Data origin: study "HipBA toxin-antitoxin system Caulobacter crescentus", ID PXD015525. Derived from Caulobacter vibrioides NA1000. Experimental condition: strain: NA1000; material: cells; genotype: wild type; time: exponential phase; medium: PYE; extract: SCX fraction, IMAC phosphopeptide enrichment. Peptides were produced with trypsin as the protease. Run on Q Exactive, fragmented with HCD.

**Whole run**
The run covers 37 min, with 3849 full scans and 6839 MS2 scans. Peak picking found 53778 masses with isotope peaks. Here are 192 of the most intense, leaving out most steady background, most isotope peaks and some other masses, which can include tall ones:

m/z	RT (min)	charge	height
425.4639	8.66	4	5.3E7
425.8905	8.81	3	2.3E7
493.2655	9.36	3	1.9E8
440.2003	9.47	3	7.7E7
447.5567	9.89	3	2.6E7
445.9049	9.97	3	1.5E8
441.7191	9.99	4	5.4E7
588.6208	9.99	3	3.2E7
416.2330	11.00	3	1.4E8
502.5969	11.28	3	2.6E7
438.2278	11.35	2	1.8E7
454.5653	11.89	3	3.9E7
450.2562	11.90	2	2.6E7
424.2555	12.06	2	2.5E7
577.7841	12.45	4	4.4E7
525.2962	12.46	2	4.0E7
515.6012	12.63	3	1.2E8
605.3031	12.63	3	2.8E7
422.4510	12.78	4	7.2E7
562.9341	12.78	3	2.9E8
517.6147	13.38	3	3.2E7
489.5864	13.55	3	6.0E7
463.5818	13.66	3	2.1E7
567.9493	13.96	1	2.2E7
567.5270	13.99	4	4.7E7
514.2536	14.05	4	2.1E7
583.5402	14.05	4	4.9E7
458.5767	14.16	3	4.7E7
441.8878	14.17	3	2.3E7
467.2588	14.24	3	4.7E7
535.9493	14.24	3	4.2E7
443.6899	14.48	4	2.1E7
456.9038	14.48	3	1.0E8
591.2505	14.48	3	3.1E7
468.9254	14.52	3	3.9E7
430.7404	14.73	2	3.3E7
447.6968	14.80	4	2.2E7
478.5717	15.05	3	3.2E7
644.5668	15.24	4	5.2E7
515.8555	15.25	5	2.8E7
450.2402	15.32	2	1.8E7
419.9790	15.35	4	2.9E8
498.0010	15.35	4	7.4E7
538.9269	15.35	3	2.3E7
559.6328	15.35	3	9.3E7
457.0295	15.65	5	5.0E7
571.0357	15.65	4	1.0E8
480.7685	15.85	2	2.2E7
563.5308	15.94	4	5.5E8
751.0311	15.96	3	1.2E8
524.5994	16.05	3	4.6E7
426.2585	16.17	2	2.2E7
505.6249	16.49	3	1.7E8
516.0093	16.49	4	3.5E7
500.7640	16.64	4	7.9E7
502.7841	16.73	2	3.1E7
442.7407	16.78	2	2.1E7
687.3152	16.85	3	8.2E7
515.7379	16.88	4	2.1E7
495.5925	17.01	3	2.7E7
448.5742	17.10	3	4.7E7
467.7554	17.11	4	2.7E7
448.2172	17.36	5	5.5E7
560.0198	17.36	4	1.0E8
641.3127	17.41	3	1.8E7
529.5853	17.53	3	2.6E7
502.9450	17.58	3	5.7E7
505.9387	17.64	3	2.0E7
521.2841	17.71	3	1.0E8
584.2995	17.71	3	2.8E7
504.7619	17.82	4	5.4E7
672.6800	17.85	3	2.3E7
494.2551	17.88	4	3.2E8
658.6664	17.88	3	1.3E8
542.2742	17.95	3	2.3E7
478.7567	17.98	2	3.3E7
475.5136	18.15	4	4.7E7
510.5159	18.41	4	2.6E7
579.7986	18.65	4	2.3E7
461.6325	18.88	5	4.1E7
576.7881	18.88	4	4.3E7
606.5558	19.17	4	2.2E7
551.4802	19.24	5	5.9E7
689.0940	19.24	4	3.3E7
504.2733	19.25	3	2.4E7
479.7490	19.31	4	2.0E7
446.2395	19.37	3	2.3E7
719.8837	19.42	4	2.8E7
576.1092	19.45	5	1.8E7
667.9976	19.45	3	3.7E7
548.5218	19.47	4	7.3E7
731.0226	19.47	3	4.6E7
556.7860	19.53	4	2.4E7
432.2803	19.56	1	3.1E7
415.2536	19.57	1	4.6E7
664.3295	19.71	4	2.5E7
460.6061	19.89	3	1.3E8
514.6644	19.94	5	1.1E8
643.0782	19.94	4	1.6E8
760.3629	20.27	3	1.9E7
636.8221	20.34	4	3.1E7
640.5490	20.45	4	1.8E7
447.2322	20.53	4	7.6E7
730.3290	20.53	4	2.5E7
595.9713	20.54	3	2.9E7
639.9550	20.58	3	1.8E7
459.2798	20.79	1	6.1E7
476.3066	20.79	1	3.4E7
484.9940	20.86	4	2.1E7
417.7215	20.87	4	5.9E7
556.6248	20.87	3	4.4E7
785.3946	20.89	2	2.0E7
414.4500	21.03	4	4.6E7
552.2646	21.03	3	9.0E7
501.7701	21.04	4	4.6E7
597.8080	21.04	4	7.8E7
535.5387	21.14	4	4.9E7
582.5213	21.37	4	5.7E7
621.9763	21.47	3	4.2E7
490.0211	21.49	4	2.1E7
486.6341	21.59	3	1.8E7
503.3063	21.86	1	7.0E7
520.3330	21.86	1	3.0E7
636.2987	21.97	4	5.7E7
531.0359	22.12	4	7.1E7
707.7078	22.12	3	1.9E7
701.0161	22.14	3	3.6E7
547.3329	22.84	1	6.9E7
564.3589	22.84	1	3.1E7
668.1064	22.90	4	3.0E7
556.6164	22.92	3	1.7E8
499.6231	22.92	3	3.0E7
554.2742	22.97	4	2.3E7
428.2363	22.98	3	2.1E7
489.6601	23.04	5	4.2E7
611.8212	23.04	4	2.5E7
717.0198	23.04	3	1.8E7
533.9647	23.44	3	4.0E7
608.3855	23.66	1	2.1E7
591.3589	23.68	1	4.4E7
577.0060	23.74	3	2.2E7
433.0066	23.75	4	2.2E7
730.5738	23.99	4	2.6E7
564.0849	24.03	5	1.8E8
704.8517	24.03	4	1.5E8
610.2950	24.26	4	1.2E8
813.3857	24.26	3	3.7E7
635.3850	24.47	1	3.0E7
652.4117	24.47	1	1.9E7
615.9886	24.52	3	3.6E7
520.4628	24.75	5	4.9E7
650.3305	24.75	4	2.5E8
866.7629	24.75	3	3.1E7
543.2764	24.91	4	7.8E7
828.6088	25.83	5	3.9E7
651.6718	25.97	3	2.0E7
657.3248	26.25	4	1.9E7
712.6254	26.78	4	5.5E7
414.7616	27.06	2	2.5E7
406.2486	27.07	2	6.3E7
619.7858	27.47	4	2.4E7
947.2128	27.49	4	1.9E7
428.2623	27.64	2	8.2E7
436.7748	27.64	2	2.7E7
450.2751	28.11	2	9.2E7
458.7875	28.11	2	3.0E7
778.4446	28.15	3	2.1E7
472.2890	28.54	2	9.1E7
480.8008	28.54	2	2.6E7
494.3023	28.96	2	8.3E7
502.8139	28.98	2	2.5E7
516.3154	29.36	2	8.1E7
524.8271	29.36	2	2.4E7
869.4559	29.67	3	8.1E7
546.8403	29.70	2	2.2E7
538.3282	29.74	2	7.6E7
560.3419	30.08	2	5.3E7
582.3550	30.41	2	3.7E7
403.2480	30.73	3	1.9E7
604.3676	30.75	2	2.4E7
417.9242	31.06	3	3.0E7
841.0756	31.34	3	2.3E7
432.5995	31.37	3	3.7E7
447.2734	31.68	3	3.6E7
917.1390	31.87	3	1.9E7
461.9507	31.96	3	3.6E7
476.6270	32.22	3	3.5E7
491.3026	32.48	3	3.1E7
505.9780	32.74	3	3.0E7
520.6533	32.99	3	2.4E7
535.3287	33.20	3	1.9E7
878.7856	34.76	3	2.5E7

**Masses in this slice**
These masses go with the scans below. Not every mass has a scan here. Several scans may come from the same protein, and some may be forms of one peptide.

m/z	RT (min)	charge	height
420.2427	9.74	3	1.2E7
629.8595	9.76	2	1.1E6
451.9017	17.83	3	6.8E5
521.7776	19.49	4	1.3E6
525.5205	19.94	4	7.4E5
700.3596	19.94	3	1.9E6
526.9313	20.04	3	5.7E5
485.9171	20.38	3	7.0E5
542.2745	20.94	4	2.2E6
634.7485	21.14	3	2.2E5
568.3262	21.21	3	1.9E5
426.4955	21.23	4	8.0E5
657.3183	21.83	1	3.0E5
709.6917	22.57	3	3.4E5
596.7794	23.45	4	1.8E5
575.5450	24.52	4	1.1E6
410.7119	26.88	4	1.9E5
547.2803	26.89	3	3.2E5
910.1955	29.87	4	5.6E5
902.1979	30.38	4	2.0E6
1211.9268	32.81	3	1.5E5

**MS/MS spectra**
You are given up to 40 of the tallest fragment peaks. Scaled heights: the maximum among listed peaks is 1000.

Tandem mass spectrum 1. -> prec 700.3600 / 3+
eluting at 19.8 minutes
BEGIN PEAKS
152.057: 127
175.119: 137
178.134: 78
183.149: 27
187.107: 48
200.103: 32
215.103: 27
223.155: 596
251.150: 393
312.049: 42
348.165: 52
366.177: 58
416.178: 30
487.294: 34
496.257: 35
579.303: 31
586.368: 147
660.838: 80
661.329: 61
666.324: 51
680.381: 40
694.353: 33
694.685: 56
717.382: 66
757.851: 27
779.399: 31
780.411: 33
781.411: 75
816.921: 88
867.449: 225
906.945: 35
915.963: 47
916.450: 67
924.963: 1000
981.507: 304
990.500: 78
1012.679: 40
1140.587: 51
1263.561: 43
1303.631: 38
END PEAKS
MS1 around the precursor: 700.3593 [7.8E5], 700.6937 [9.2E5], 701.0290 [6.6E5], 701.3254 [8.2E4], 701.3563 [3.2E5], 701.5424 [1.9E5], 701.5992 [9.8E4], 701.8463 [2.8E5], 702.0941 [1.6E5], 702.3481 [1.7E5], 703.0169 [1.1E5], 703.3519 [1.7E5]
Rank 1: HIDTAQIYGNERDVGAAIR (prob. 99%)
Source protein: 2,5-diketo-D-gluconic acid reductase (CCNA_03541, A0A0H3CDD0)
Peaks accounted for:
- 175.119: y1
- 487.294: y5
- 586.368: y6
- 579.303: y11^2
- 660.838: y12^2
- 717.382: y13^2
- 781.411: y14^2
- 816.921: y15^2
- 867.449: y16^2
- 924.963: y17^2
- 981.507: y18^2
- 251.150: b2
- 366.177: b3
- 666.324: b6
- 779.399: b7
- 1140.587: y11-NH3
- 1303.631: y12-NH3
- 915.963: y17-H2O^2
- 916.450: y17-NH3^2
- 348.165: b3-H2O
- 223.155: a2
- 694.353: parent-H2O^3
- 694.685: parent-NH3^3
- 187.107: internal DV-CO
- 200.103: internal AQ
- 215.103: internal DV
- 416.178: internal DTAQ

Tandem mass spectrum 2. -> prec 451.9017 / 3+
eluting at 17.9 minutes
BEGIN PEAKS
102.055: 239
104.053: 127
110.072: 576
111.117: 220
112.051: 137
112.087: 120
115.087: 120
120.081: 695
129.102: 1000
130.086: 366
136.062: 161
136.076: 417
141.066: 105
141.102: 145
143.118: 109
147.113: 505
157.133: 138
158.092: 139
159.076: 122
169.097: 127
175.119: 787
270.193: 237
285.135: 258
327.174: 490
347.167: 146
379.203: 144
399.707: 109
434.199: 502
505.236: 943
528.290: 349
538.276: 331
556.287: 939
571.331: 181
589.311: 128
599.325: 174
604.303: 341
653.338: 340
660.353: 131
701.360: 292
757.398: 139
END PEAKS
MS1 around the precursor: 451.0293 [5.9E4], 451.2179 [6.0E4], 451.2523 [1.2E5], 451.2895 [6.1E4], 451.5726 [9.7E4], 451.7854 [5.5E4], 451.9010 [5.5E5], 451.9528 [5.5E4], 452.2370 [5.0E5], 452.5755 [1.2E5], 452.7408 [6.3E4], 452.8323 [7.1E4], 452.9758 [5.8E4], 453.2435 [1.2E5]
Rank 1: FHVTAPPVASGDR (prob. 99%)
Source protein: Beta-barrel assembly machine (BAM) protein BamB (bamB, A0A0H3C8T6)
Peaks accounted for:
- 175.119: y1
- 347.167: y3
- 434.199: y4
- 505.236: y5
- 604.303: y6
- 701.360: y7
- 399.707: y8^2
- 285.135: b2
- 556.287: b5
- 653.338: b6
- 327.174: b6^2
- 158.092: y1-NH3
- 538.276: b5-H2O
- 141.066: internal AS-H2O
- 141.102: internal AP-CO
- 159.076: internal AS
- 169.097: internal AP
- 110.072: imm(H)
- 112.087: imm(R-NH3)
- 120.081: imm(F)
Apparently also in the isolation window: RVTGGGAPAEVWR (3+), giving b6 528.290, y4 589.311, b7 599.325, y6 757.398

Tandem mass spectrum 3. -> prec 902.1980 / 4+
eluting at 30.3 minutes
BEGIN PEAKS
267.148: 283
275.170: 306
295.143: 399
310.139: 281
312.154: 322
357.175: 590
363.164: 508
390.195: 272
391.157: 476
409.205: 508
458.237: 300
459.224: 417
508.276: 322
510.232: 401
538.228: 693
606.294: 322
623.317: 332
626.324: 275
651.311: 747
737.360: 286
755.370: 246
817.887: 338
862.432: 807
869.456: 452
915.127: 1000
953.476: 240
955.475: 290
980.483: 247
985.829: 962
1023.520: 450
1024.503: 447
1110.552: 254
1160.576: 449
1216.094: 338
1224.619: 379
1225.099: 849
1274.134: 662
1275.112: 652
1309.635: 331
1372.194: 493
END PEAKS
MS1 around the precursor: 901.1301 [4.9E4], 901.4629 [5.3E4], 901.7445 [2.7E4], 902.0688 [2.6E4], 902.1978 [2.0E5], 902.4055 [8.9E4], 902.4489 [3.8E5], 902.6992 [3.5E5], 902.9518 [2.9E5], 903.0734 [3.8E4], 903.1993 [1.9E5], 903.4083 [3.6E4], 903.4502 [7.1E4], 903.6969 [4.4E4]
Rank 1: GADFFLPDPVVQTEWRLPGGNPEQSIEHVDAGK (prob. 90%)
Source protein: Beta-barrel assembly machine (BAM) protein BamB (bamB, A0A0H3C8T6)
Peaks accounted for:
- 275.170: y3
- 390.195: y4
- 626.324: y6
- 755.370: y7
- 955.475: y9
- 1309.635: y12
- 817.887: y16^2
- 1160.576: y21^2
- 1224.619: y22^2
- 1274.134: y23^2
- 1372.194: y25^2
- 915.127: y25^3
- 953.476: y26^3
- 985.829: y27^3
- 1023.520: y28^3
- 391.157: b4
- 538.228: b5
- 651.311: b6
- 737.360: y7-H2O
- 1216.094: y22-NH3^2
- 363.164: a4
- 510.232: a5
- 623.317: a6
- 267.148: internal FF-CO
- 295.143: internal FF
- 310.139: internal PDP
- 312.154: internal DPV
- 409.205: internal PDPV
- 508.276: internal PDPVV

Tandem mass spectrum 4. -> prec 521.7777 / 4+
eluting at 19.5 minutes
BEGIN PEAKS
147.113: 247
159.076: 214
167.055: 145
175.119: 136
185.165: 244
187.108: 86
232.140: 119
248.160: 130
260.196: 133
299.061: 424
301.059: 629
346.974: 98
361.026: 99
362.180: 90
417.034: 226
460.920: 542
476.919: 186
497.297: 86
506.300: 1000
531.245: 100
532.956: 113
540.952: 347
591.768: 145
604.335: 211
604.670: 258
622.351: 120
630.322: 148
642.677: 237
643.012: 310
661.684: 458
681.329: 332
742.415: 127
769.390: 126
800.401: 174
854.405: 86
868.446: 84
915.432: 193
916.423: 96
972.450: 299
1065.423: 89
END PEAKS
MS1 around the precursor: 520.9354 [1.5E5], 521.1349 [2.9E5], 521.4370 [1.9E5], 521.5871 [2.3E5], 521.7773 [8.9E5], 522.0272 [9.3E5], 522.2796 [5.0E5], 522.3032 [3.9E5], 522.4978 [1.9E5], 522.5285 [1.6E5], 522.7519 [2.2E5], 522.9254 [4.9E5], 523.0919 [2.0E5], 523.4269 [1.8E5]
Rank 1: TGDTIWRQDLRPAAGPTTK (prob. 99%)
Source protein: Beta-barrel assembly machine (BAM) protein BamB (bamB, A0A0H3C8T6)
Peaks accounted for:
- 147.113: y1
- 248.160: y2
- 742.415: y8
- 506.300: y10^2
- 532.956: y14^3
- 604.335: y16^3
- 642.677: y17^3
- 661.684: y18^3
- 159.076: b2
- 868.446: b16^2
- 497.297: y10-H2O^2
- 604.670: y16^3 M+1
- 643.012: y17^3 M+1

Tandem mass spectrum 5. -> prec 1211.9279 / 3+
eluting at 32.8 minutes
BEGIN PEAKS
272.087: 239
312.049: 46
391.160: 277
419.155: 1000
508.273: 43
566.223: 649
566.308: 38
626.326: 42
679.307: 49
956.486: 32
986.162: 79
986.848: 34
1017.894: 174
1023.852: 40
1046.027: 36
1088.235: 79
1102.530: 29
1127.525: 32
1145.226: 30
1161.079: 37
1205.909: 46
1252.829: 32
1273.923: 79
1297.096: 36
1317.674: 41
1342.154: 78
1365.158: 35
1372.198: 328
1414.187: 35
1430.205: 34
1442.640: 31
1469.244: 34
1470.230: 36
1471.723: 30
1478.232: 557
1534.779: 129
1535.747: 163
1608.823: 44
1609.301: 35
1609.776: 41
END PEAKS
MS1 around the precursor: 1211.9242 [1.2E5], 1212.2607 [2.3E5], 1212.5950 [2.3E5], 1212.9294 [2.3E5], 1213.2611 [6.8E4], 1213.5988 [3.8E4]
Rank 1: (+27.99)-GADFFLPDPVVQTEWRLPGGNPEQSIEHVDAGK (prob. 40%); else something unlisted (prob. 60%)
Source protein: Beta-barrel assembly machine (BAM) protein BamB (bamB, A0A0H3C8T6), if the peptide is right
Peaks accounted for:
- 626.326: y6
- 1372.198: y25^2
- 1478.232: y27^2
- 1534.779: y28^2
- 272.087: b3
- 419.155: b4
- 566.223: b5
- 679.307: b6
- 391.160: a4
- 1205.909: parent-H2O^3
- 508.273: internal PDPVV

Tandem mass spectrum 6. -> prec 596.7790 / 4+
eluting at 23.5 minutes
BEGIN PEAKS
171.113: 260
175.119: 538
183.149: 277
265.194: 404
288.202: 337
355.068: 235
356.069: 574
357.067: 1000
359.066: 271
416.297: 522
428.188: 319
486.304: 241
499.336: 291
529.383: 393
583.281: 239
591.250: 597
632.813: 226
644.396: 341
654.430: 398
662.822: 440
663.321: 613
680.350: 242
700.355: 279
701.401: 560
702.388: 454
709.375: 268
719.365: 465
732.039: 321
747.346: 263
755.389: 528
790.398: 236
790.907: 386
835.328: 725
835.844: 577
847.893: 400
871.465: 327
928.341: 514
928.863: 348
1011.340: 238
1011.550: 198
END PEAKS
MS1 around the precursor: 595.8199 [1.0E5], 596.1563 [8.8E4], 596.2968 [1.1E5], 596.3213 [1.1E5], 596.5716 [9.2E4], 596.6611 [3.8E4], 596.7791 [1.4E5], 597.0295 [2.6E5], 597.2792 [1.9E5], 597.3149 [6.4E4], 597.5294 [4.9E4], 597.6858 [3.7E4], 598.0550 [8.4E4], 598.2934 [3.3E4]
Rank 1: no confident match

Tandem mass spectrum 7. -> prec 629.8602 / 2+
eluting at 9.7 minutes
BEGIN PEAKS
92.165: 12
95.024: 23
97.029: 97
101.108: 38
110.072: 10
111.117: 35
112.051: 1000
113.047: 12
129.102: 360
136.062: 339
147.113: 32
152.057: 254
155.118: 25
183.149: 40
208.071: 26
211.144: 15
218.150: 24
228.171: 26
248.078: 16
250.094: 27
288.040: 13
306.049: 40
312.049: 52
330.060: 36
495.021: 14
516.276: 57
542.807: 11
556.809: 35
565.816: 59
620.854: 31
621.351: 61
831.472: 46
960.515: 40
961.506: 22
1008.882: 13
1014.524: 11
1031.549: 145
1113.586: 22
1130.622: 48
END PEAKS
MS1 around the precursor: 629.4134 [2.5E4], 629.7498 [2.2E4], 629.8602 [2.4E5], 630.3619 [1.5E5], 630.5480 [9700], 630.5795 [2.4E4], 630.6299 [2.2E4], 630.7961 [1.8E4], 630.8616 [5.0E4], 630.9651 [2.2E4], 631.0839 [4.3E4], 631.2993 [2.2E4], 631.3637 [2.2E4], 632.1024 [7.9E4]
Rank 1: KVAESIREQAK (prob. 99%)
Source protein: Transcription termination/antitermination protein NusG (nusG, A0A0H3CCY8)
Peaks accounted for:
- 147.113: y1
- 218.150: y2
- 831.472: y7
- 960.515: y8
- 1031.549: y9
- 516.276: y9^2
- 1130.622: y10
- 565.816: y10^2
- 228.171: b2
- 556.809: b10^2
- 129.102: y1-H2O
- 1014.524: y9-NH3
- 1113.586: y10-NH3
- 211.144: b2-NH3
- 101.108: a1
- 620.854: parent-H2O^2
- 621.351: parent-NH3^2

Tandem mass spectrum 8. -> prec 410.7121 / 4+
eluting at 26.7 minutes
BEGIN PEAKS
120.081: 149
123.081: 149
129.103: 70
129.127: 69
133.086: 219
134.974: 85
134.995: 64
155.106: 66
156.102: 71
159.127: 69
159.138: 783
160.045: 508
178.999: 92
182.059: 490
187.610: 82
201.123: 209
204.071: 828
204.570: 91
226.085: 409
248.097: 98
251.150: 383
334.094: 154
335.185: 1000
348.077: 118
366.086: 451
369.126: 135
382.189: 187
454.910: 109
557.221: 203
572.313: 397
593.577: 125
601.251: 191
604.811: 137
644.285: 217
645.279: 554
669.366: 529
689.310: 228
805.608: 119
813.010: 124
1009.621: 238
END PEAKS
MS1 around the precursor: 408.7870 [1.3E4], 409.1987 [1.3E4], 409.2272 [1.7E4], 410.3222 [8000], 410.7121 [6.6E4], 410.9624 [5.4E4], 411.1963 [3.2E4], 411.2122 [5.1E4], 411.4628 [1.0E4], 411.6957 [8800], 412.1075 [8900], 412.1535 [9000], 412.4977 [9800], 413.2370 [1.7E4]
Rank 1: LHMFDVDLPPRDGK (prob. 90%)
Source protein: Carbon-nitrogen hydrolase family protein (CCNA_00871, A0A0H3C805)
Peaks accounted for:
- 572.313: y5
- 669.366: y6
- 335.185: y6^2
- 251.150: b2
- 382.189: b3
- 644.285: b5
- 129.103: y1-H2O
- 120.081: imm(F)

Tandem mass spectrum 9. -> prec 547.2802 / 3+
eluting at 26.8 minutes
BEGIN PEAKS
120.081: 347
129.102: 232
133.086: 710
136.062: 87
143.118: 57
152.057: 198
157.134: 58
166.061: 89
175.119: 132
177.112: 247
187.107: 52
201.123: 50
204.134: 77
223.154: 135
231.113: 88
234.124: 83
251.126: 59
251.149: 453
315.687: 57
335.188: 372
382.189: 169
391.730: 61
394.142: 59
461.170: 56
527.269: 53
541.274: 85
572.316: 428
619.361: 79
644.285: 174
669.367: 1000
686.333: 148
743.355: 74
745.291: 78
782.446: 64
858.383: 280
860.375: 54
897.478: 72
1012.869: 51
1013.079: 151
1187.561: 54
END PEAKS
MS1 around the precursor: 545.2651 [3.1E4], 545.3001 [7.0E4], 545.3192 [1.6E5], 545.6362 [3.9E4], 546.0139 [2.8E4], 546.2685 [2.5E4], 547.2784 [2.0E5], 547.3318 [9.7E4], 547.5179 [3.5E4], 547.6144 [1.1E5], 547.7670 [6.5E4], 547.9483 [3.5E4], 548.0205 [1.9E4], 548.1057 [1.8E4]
The same neutral mass as scan 8, in a different charge state and at about the same time. Recurring here: that scan's b2, b3, b5, y5, y6 and y6^2.
Rank 1: LHMFDVDLPPRDGK (prob. 99%)
Source protein: Carbon-nitrogen hydrolase family protein (CCNA_00871, A0A0H3C805)
Peaks accounted for:
- 204.134: y2
- 572.316: y5
- 669.367: y6
- 335.188: y6^2
- 782.446: y7
- 391.730: y7^2
- 897.478: y8
- 251.149: b2
- 382.189: b3
- 644.285: b5
- 743.355: b6
- 858.383: b7
- 129.102: y1-H2O
- 187.107: y2-NH3
- 686.333: y12-H2O^2
- 223.154: a2
- 541.274: parent-H2O^3
- 394.142: internal MFD
- 120.081: imm(F)

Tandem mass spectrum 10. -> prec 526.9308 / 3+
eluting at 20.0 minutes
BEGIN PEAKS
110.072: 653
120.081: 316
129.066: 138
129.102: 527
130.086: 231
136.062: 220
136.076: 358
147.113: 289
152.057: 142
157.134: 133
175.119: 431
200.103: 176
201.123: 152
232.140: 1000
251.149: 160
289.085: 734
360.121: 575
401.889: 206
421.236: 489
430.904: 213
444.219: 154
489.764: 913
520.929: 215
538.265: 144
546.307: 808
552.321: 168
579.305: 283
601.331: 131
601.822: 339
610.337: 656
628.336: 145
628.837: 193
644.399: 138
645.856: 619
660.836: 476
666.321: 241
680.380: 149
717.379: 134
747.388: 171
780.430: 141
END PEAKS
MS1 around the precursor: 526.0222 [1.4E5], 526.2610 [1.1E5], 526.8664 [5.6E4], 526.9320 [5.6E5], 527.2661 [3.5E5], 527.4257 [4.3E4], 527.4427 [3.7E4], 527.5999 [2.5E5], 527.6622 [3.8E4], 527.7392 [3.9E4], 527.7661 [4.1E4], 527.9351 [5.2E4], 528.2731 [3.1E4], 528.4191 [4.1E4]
Rank 1: (+27.99)-EMAQIHGLARPDGR (prob. 90%)
Source protein: 2,5-diketo-D-gluconic acid reductase (CCNA_03541, A0A0H3CDD0)
Peaks accounted for:
- 175.119: y1
- 232.140: y2
- 444.219: y4
- 421.236: y8^2
- 489.764: y9^2
- 546.307: y10^2
- 610.337: y11^2
- 645.856: y12^2
- 430.904: y12^3
- 289.085: b2
- 360.121: b3
- 601.331: y11-H2O^2
- 601.822: y11-NH3^2
- 520.929: parent-H2O^3
- 200.103: internal AQ
- 251.149: internal IH
- 110.072: imm(H)

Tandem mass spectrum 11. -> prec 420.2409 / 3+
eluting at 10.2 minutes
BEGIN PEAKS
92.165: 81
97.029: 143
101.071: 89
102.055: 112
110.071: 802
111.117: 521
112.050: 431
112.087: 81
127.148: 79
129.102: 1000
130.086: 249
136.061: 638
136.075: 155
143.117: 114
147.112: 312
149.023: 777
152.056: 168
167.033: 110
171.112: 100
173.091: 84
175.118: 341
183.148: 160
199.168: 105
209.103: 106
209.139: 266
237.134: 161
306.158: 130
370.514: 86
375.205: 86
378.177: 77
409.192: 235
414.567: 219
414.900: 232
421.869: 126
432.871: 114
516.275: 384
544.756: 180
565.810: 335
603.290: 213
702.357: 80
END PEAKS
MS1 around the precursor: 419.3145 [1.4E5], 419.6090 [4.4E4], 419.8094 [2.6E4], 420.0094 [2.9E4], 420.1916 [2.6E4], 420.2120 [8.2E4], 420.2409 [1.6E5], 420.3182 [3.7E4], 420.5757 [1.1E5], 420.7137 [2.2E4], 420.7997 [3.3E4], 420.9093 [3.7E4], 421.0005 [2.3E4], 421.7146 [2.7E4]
The same neutral mass as scan 7, at another charge. Recurring here: scan 7's y1, y9^2 and y10^2.
Rank 1: KVAESIREQAK (prob. 90%)
Source protein: Transcription termination/antitermination protein NusG (nusG, A0A0H3CCY8)
Peaks accounted for:
- 147.112: y1
- 516.275: y9^2
- 565.810: y10^2
- 129.102: y1-H2O
- 130.086: y1-NH3
- 414.567: parent-NH3^3
- 101.071: imm(Q)
- 102.055: imm(E)
- 112.087: imm(R-NH3)
- 414.900: parent-NH3^3 M+1

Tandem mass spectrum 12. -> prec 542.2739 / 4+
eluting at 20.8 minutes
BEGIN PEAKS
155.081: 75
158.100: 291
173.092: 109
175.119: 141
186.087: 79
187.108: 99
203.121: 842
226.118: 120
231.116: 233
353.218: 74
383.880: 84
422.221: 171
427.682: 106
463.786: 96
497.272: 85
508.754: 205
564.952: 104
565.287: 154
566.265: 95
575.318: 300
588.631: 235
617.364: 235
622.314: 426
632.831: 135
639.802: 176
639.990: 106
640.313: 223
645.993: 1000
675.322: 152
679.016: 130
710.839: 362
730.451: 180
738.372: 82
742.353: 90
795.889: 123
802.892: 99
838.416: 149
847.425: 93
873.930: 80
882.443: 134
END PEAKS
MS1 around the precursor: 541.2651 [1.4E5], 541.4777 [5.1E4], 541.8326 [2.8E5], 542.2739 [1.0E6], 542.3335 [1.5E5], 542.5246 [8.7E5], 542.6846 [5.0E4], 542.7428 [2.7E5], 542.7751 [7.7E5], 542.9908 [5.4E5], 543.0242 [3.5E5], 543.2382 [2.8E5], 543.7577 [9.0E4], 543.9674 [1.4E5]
Rank 1: MVATAAEIDDRPSAFRYPR (prob. 99%)
Source protein: 1-deoxy-D-xylulose-5-phosphate synthase (dxs, B8GXC4)
Peaks accounted for:
- 175.119: y1
- 575.318: y9^2
- 383.880: y9^3
- 632.831: y10^2
- 422.221: y10^3
- 564.952: y14^3
- 882.443: y15^2
- 588.631: y15^3
- 622.314: y16^3
- 645.993: y17^3
- 679.016: y18^3
- 231.116: b2
- 738.372: y12-NH3^2
- 802.892: y13-NH3^2
- 838.416: y14-NH3^2
- 873.930: y15-NH3^2
- 203.121: a2
- 155.081: internal AT-H2O
- 173.092: internal AT
- 565.287: y14^3 M+1

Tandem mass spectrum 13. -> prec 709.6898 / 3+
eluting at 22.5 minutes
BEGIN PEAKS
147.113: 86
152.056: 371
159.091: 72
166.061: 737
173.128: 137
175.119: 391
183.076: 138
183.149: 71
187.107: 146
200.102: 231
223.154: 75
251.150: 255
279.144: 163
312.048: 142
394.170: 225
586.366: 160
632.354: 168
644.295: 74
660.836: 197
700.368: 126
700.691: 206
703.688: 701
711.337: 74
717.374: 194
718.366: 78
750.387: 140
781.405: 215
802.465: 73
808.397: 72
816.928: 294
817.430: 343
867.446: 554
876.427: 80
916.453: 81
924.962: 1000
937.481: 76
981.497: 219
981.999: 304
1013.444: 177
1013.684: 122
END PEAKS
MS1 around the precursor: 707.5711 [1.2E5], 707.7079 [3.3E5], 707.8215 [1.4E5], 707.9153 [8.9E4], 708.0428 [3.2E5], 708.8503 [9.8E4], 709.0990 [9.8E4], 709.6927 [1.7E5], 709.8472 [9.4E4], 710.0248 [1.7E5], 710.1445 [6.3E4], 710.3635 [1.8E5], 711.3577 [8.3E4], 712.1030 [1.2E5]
Compared with scan 1, this peptide measures about 27.99 Da heavier. The peaks in common include that scan's y6, y12^2, y13^2, y14^2, y15^2, y16^2, y17^2 and y18^2. Shifted by that mass: scan 1's b2 to 279.144, b3 to 394.170.
Rank 1: (+27.99)-HIDTAQIYGNERDVGAAIR (prob. 85%); else something unlisted (prob. 15%)
Source protein: 2,5-diketo-D-gluconic acid reductase (CCNA_03541, A0A0H3CDD0)
Peaks accounted for:
- 175.119: y1
- 586.366: y6
- 660.836: y12^2
- 717.374: y13^2
- 781.405: y14^2
- 816.928: y15^2
- 867.446: y16^2
- 924.962: y17^2
- 981.497: y18^2
- 166.061: b1
- 279.144: b2
- 394.170: b3
- 916.453: y17-NH3^2
- 251.150: a2
- 703.688: parent-H2O^3
- 200.102: internal AQ
- 817.430: y15^2 M+1
- 981.999: y18^2 M+1

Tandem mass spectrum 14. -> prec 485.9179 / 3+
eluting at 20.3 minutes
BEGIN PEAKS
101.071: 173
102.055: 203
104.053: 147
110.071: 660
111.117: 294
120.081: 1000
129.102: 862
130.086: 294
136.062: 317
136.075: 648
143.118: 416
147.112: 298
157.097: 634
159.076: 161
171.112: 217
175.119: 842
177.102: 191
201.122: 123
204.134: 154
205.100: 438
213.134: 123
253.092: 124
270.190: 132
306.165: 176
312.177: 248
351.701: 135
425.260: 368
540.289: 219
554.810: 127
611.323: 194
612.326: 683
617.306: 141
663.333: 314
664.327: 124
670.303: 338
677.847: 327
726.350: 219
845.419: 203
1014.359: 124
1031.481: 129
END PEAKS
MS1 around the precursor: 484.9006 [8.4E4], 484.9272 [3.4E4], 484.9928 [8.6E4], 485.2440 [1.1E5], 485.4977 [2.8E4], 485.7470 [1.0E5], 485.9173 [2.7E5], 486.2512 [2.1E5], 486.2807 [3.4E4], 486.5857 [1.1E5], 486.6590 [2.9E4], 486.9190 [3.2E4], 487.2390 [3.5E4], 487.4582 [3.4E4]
Rank 1: TMDRLLDADLHR (prob. 99%)
Source protein: Glutathione-regulated potassium-efflux system protein kefB (kefB, A0A0H3C409)
Peaks accounted for:
- 175.119: y1
- 312.177: y2
- 425.260: y3
- 213.134: y3^2
- 540.289: y4
- 611.323: y5
- 306.165: y5^2
- 726.350: y6
- 554.810: y9^2
- 612.326: y10^2
- 677.847: y11^2
- 617.306: b5
- 845.419: b7
- 1031.481: b9
- 205.100: a2
- 270.190: internal RL
- 104.053: imm(M)
- 110.071: imm(H)

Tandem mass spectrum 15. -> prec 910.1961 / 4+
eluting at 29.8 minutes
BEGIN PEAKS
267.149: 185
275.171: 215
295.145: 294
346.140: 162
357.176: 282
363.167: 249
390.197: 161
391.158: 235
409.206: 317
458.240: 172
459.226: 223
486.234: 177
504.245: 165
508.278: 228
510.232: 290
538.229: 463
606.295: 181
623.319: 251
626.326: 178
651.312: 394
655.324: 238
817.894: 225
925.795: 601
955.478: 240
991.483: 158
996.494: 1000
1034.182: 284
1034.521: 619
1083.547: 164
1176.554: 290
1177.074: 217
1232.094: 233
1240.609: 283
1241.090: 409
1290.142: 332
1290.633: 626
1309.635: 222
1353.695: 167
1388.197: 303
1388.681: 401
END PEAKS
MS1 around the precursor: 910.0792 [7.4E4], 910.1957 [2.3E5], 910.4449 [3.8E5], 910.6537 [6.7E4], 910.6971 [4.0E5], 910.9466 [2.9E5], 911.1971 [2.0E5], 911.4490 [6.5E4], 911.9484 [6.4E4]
Rank 1: GADFFLPDPVVQTEW(+31.99)RLPGGNPEQSIEHVDAGK (prob. 35%); else something unlisted (prob. 65%)
Source protein: Beta-barrel assembly machine (BAM) protein BamB (bamB, A0A0H3C8T6), if the peptide is right
Peaks accounted for:
- 275.171: y3
- 390.197: y4
- 626.326: y6
- 955.478: y9
- 1083.547: y10
- 1309.635: y12
- 655.324: y12^2
- 817.894: y16^2
- 1176.554: y21^2
- 1240.609: y22^2
- 1290.142: y23^2
- 1388.197: y25^2
- 925.795: y25^3
- 996.494: y27^3
- 1034.182: y28^3
- 391.158: b4
- 538.229: b5
- 651.312: b6
- 1232.094: y22-NH3^2
- 363.167: a4
- 510.232: a5
- 623.319: a6
- 267.149: internal FF-CO
- 295.145: internal FF
- 409.206: internal PDPV
- 508.278: internal PDPVV
- 1034.521: y28^3 M+1
- 1290.633: y23^2 M+1

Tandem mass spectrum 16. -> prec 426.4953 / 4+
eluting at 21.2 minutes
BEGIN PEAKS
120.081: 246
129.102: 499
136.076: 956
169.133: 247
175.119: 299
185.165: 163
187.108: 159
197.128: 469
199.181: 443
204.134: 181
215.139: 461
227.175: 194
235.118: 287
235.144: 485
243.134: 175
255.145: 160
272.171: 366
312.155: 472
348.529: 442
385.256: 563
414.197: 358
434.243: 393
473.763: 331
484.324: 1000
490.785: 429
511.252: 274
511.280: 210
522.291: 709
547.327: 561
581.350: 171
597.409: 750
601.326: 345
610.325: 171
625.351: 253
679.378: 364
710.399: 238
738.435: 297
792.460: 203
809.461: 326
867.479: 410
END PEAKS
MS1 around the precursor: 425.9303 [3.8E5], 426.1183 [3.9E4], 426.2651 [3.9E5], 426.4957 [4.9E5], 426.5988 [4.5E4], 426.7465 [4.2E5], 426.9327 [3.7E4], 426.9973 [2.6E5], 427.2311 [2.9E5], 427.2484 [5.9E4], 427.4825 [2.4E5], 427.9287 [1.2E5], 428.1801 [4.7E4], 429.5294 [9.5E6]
Rank 1: VAQDPVLIEIGRAHGK (prob. 99%)
Source protein: 2,5-diketo-D-gluconic acid reductase (CCNA_03541, A0A0H3CDD0)
Peaks accounted for:
- 204.134: y2
- 625.351: y6
- 738.435: y7
- 867.479: y8
- 434.243: y8^2
- 490.785: y9^2
- 547.327: y10^2
- 414.197: b4
- 511.252: b5
- 610.325: b6
- 129.102: y1-H2O
- 187.108: y2-NH3
- 312.155: internal DPV
Apparently also in the isolation window: AKPVDPALVLPR (3+), giving y1 175.119, y2 272.171, y3 385.256, y4 484.324, y5 597.409, b7 679.378, b8 792.460

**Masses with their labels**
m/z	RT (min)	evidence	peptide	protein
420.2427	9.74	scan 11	KVAESIREQAK	nusG
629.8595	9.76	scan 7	KVAESIREQAK	nusG
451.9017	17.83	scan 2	FHVTAPPVASGDR	bamB
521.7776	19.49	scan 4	TGDTIWRQDLRPAAGPTTK	bamB
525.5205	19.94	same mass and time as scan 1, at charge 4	HIDTAQIYGNERDVGAAIR	2,5-diketo-D-gluconic acid reductase (A0A0H3CDD0)
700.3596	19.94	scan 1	HIDTAQIYGNERDVGAAIR	2,5-diketo-D-gluconic acid reductase (A0A0H3CDD0)
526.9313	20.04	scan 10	(+27.99)-EMAQIHGLARPDGR	2,5-diketo-D-gluconic acid reductase (A0A0H3CDD0)
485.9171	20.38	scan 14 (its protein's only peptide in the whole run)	TMDRLLDADLHR	kefB (rests on one peptide)
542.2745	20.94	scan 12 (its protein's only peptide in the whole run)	MVATAAEIDDRPSAFRYPR	dxs (rests on one peptide)
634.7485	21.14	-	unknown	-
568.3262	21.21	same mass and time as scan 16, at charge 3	VAQDPVLIEIGRAHGK	2,5-diketo-D-gluconic acid reductase (A0A0H3CDD0)
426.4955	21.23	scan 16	VAQDPVLIEIGRAHGK	2,5-diketo-D-gluconic acid reductase (A0A0H3CDD0)
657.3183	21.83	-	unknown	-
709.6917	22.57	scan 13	(+27.99)-HIDTAQIYGNERDVGAAIR	2,5-diketo-D-gluconic acid reductase (A0A0H3CDD0)
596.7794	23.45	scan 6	unknown	-
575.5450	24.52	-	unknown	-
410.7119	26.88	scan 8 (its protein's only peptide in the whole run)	LHMFDVDLPPRDGK	Carbon-nitrogen hydrolase family protein (A0A0H3C805) (rests on one peptide)
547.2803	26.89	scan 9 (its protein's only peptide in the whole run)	LHMFDVDLPPRDGK	Carbon-nitrogen hydrolase family protein (A0A0H3C805) (rests on one peptide)
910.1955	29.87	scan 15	GADFFLPDPVVQTEW(+31.99)RLPGGNPEQSIEHVDAGK (only a guess)	bamB, if the peptide is right
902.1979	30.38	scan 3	GADFFLPDPVVQTEWRLPGGNPEQSIEHVDAGK	bamB
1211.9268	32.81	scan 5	(+27.99)-GADFFLPDPVVQTEWRLPGGNPEQSIEHVDAGK (only a guess)	bamB, if the peptide is right

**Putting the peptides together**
- Scans 1, 10, 13 and 16: 3 peptides of 2,5-diketo-D-gluconic acid reductase (CCNA_03541, A0A0H3CDD0). These scans cover residues 44-62, 195-210 and 252-265 of its 279 residues.
- Scans 2, 3 and 4: 3 peptides of Beta-barrel assembly machine (BAM) protein BamB (bamB, A0A0H3C8T6). These scans cover residues 68-100, 118-130 and 147-165 of its 476 residues. Scans 5 and 15 may belong here too.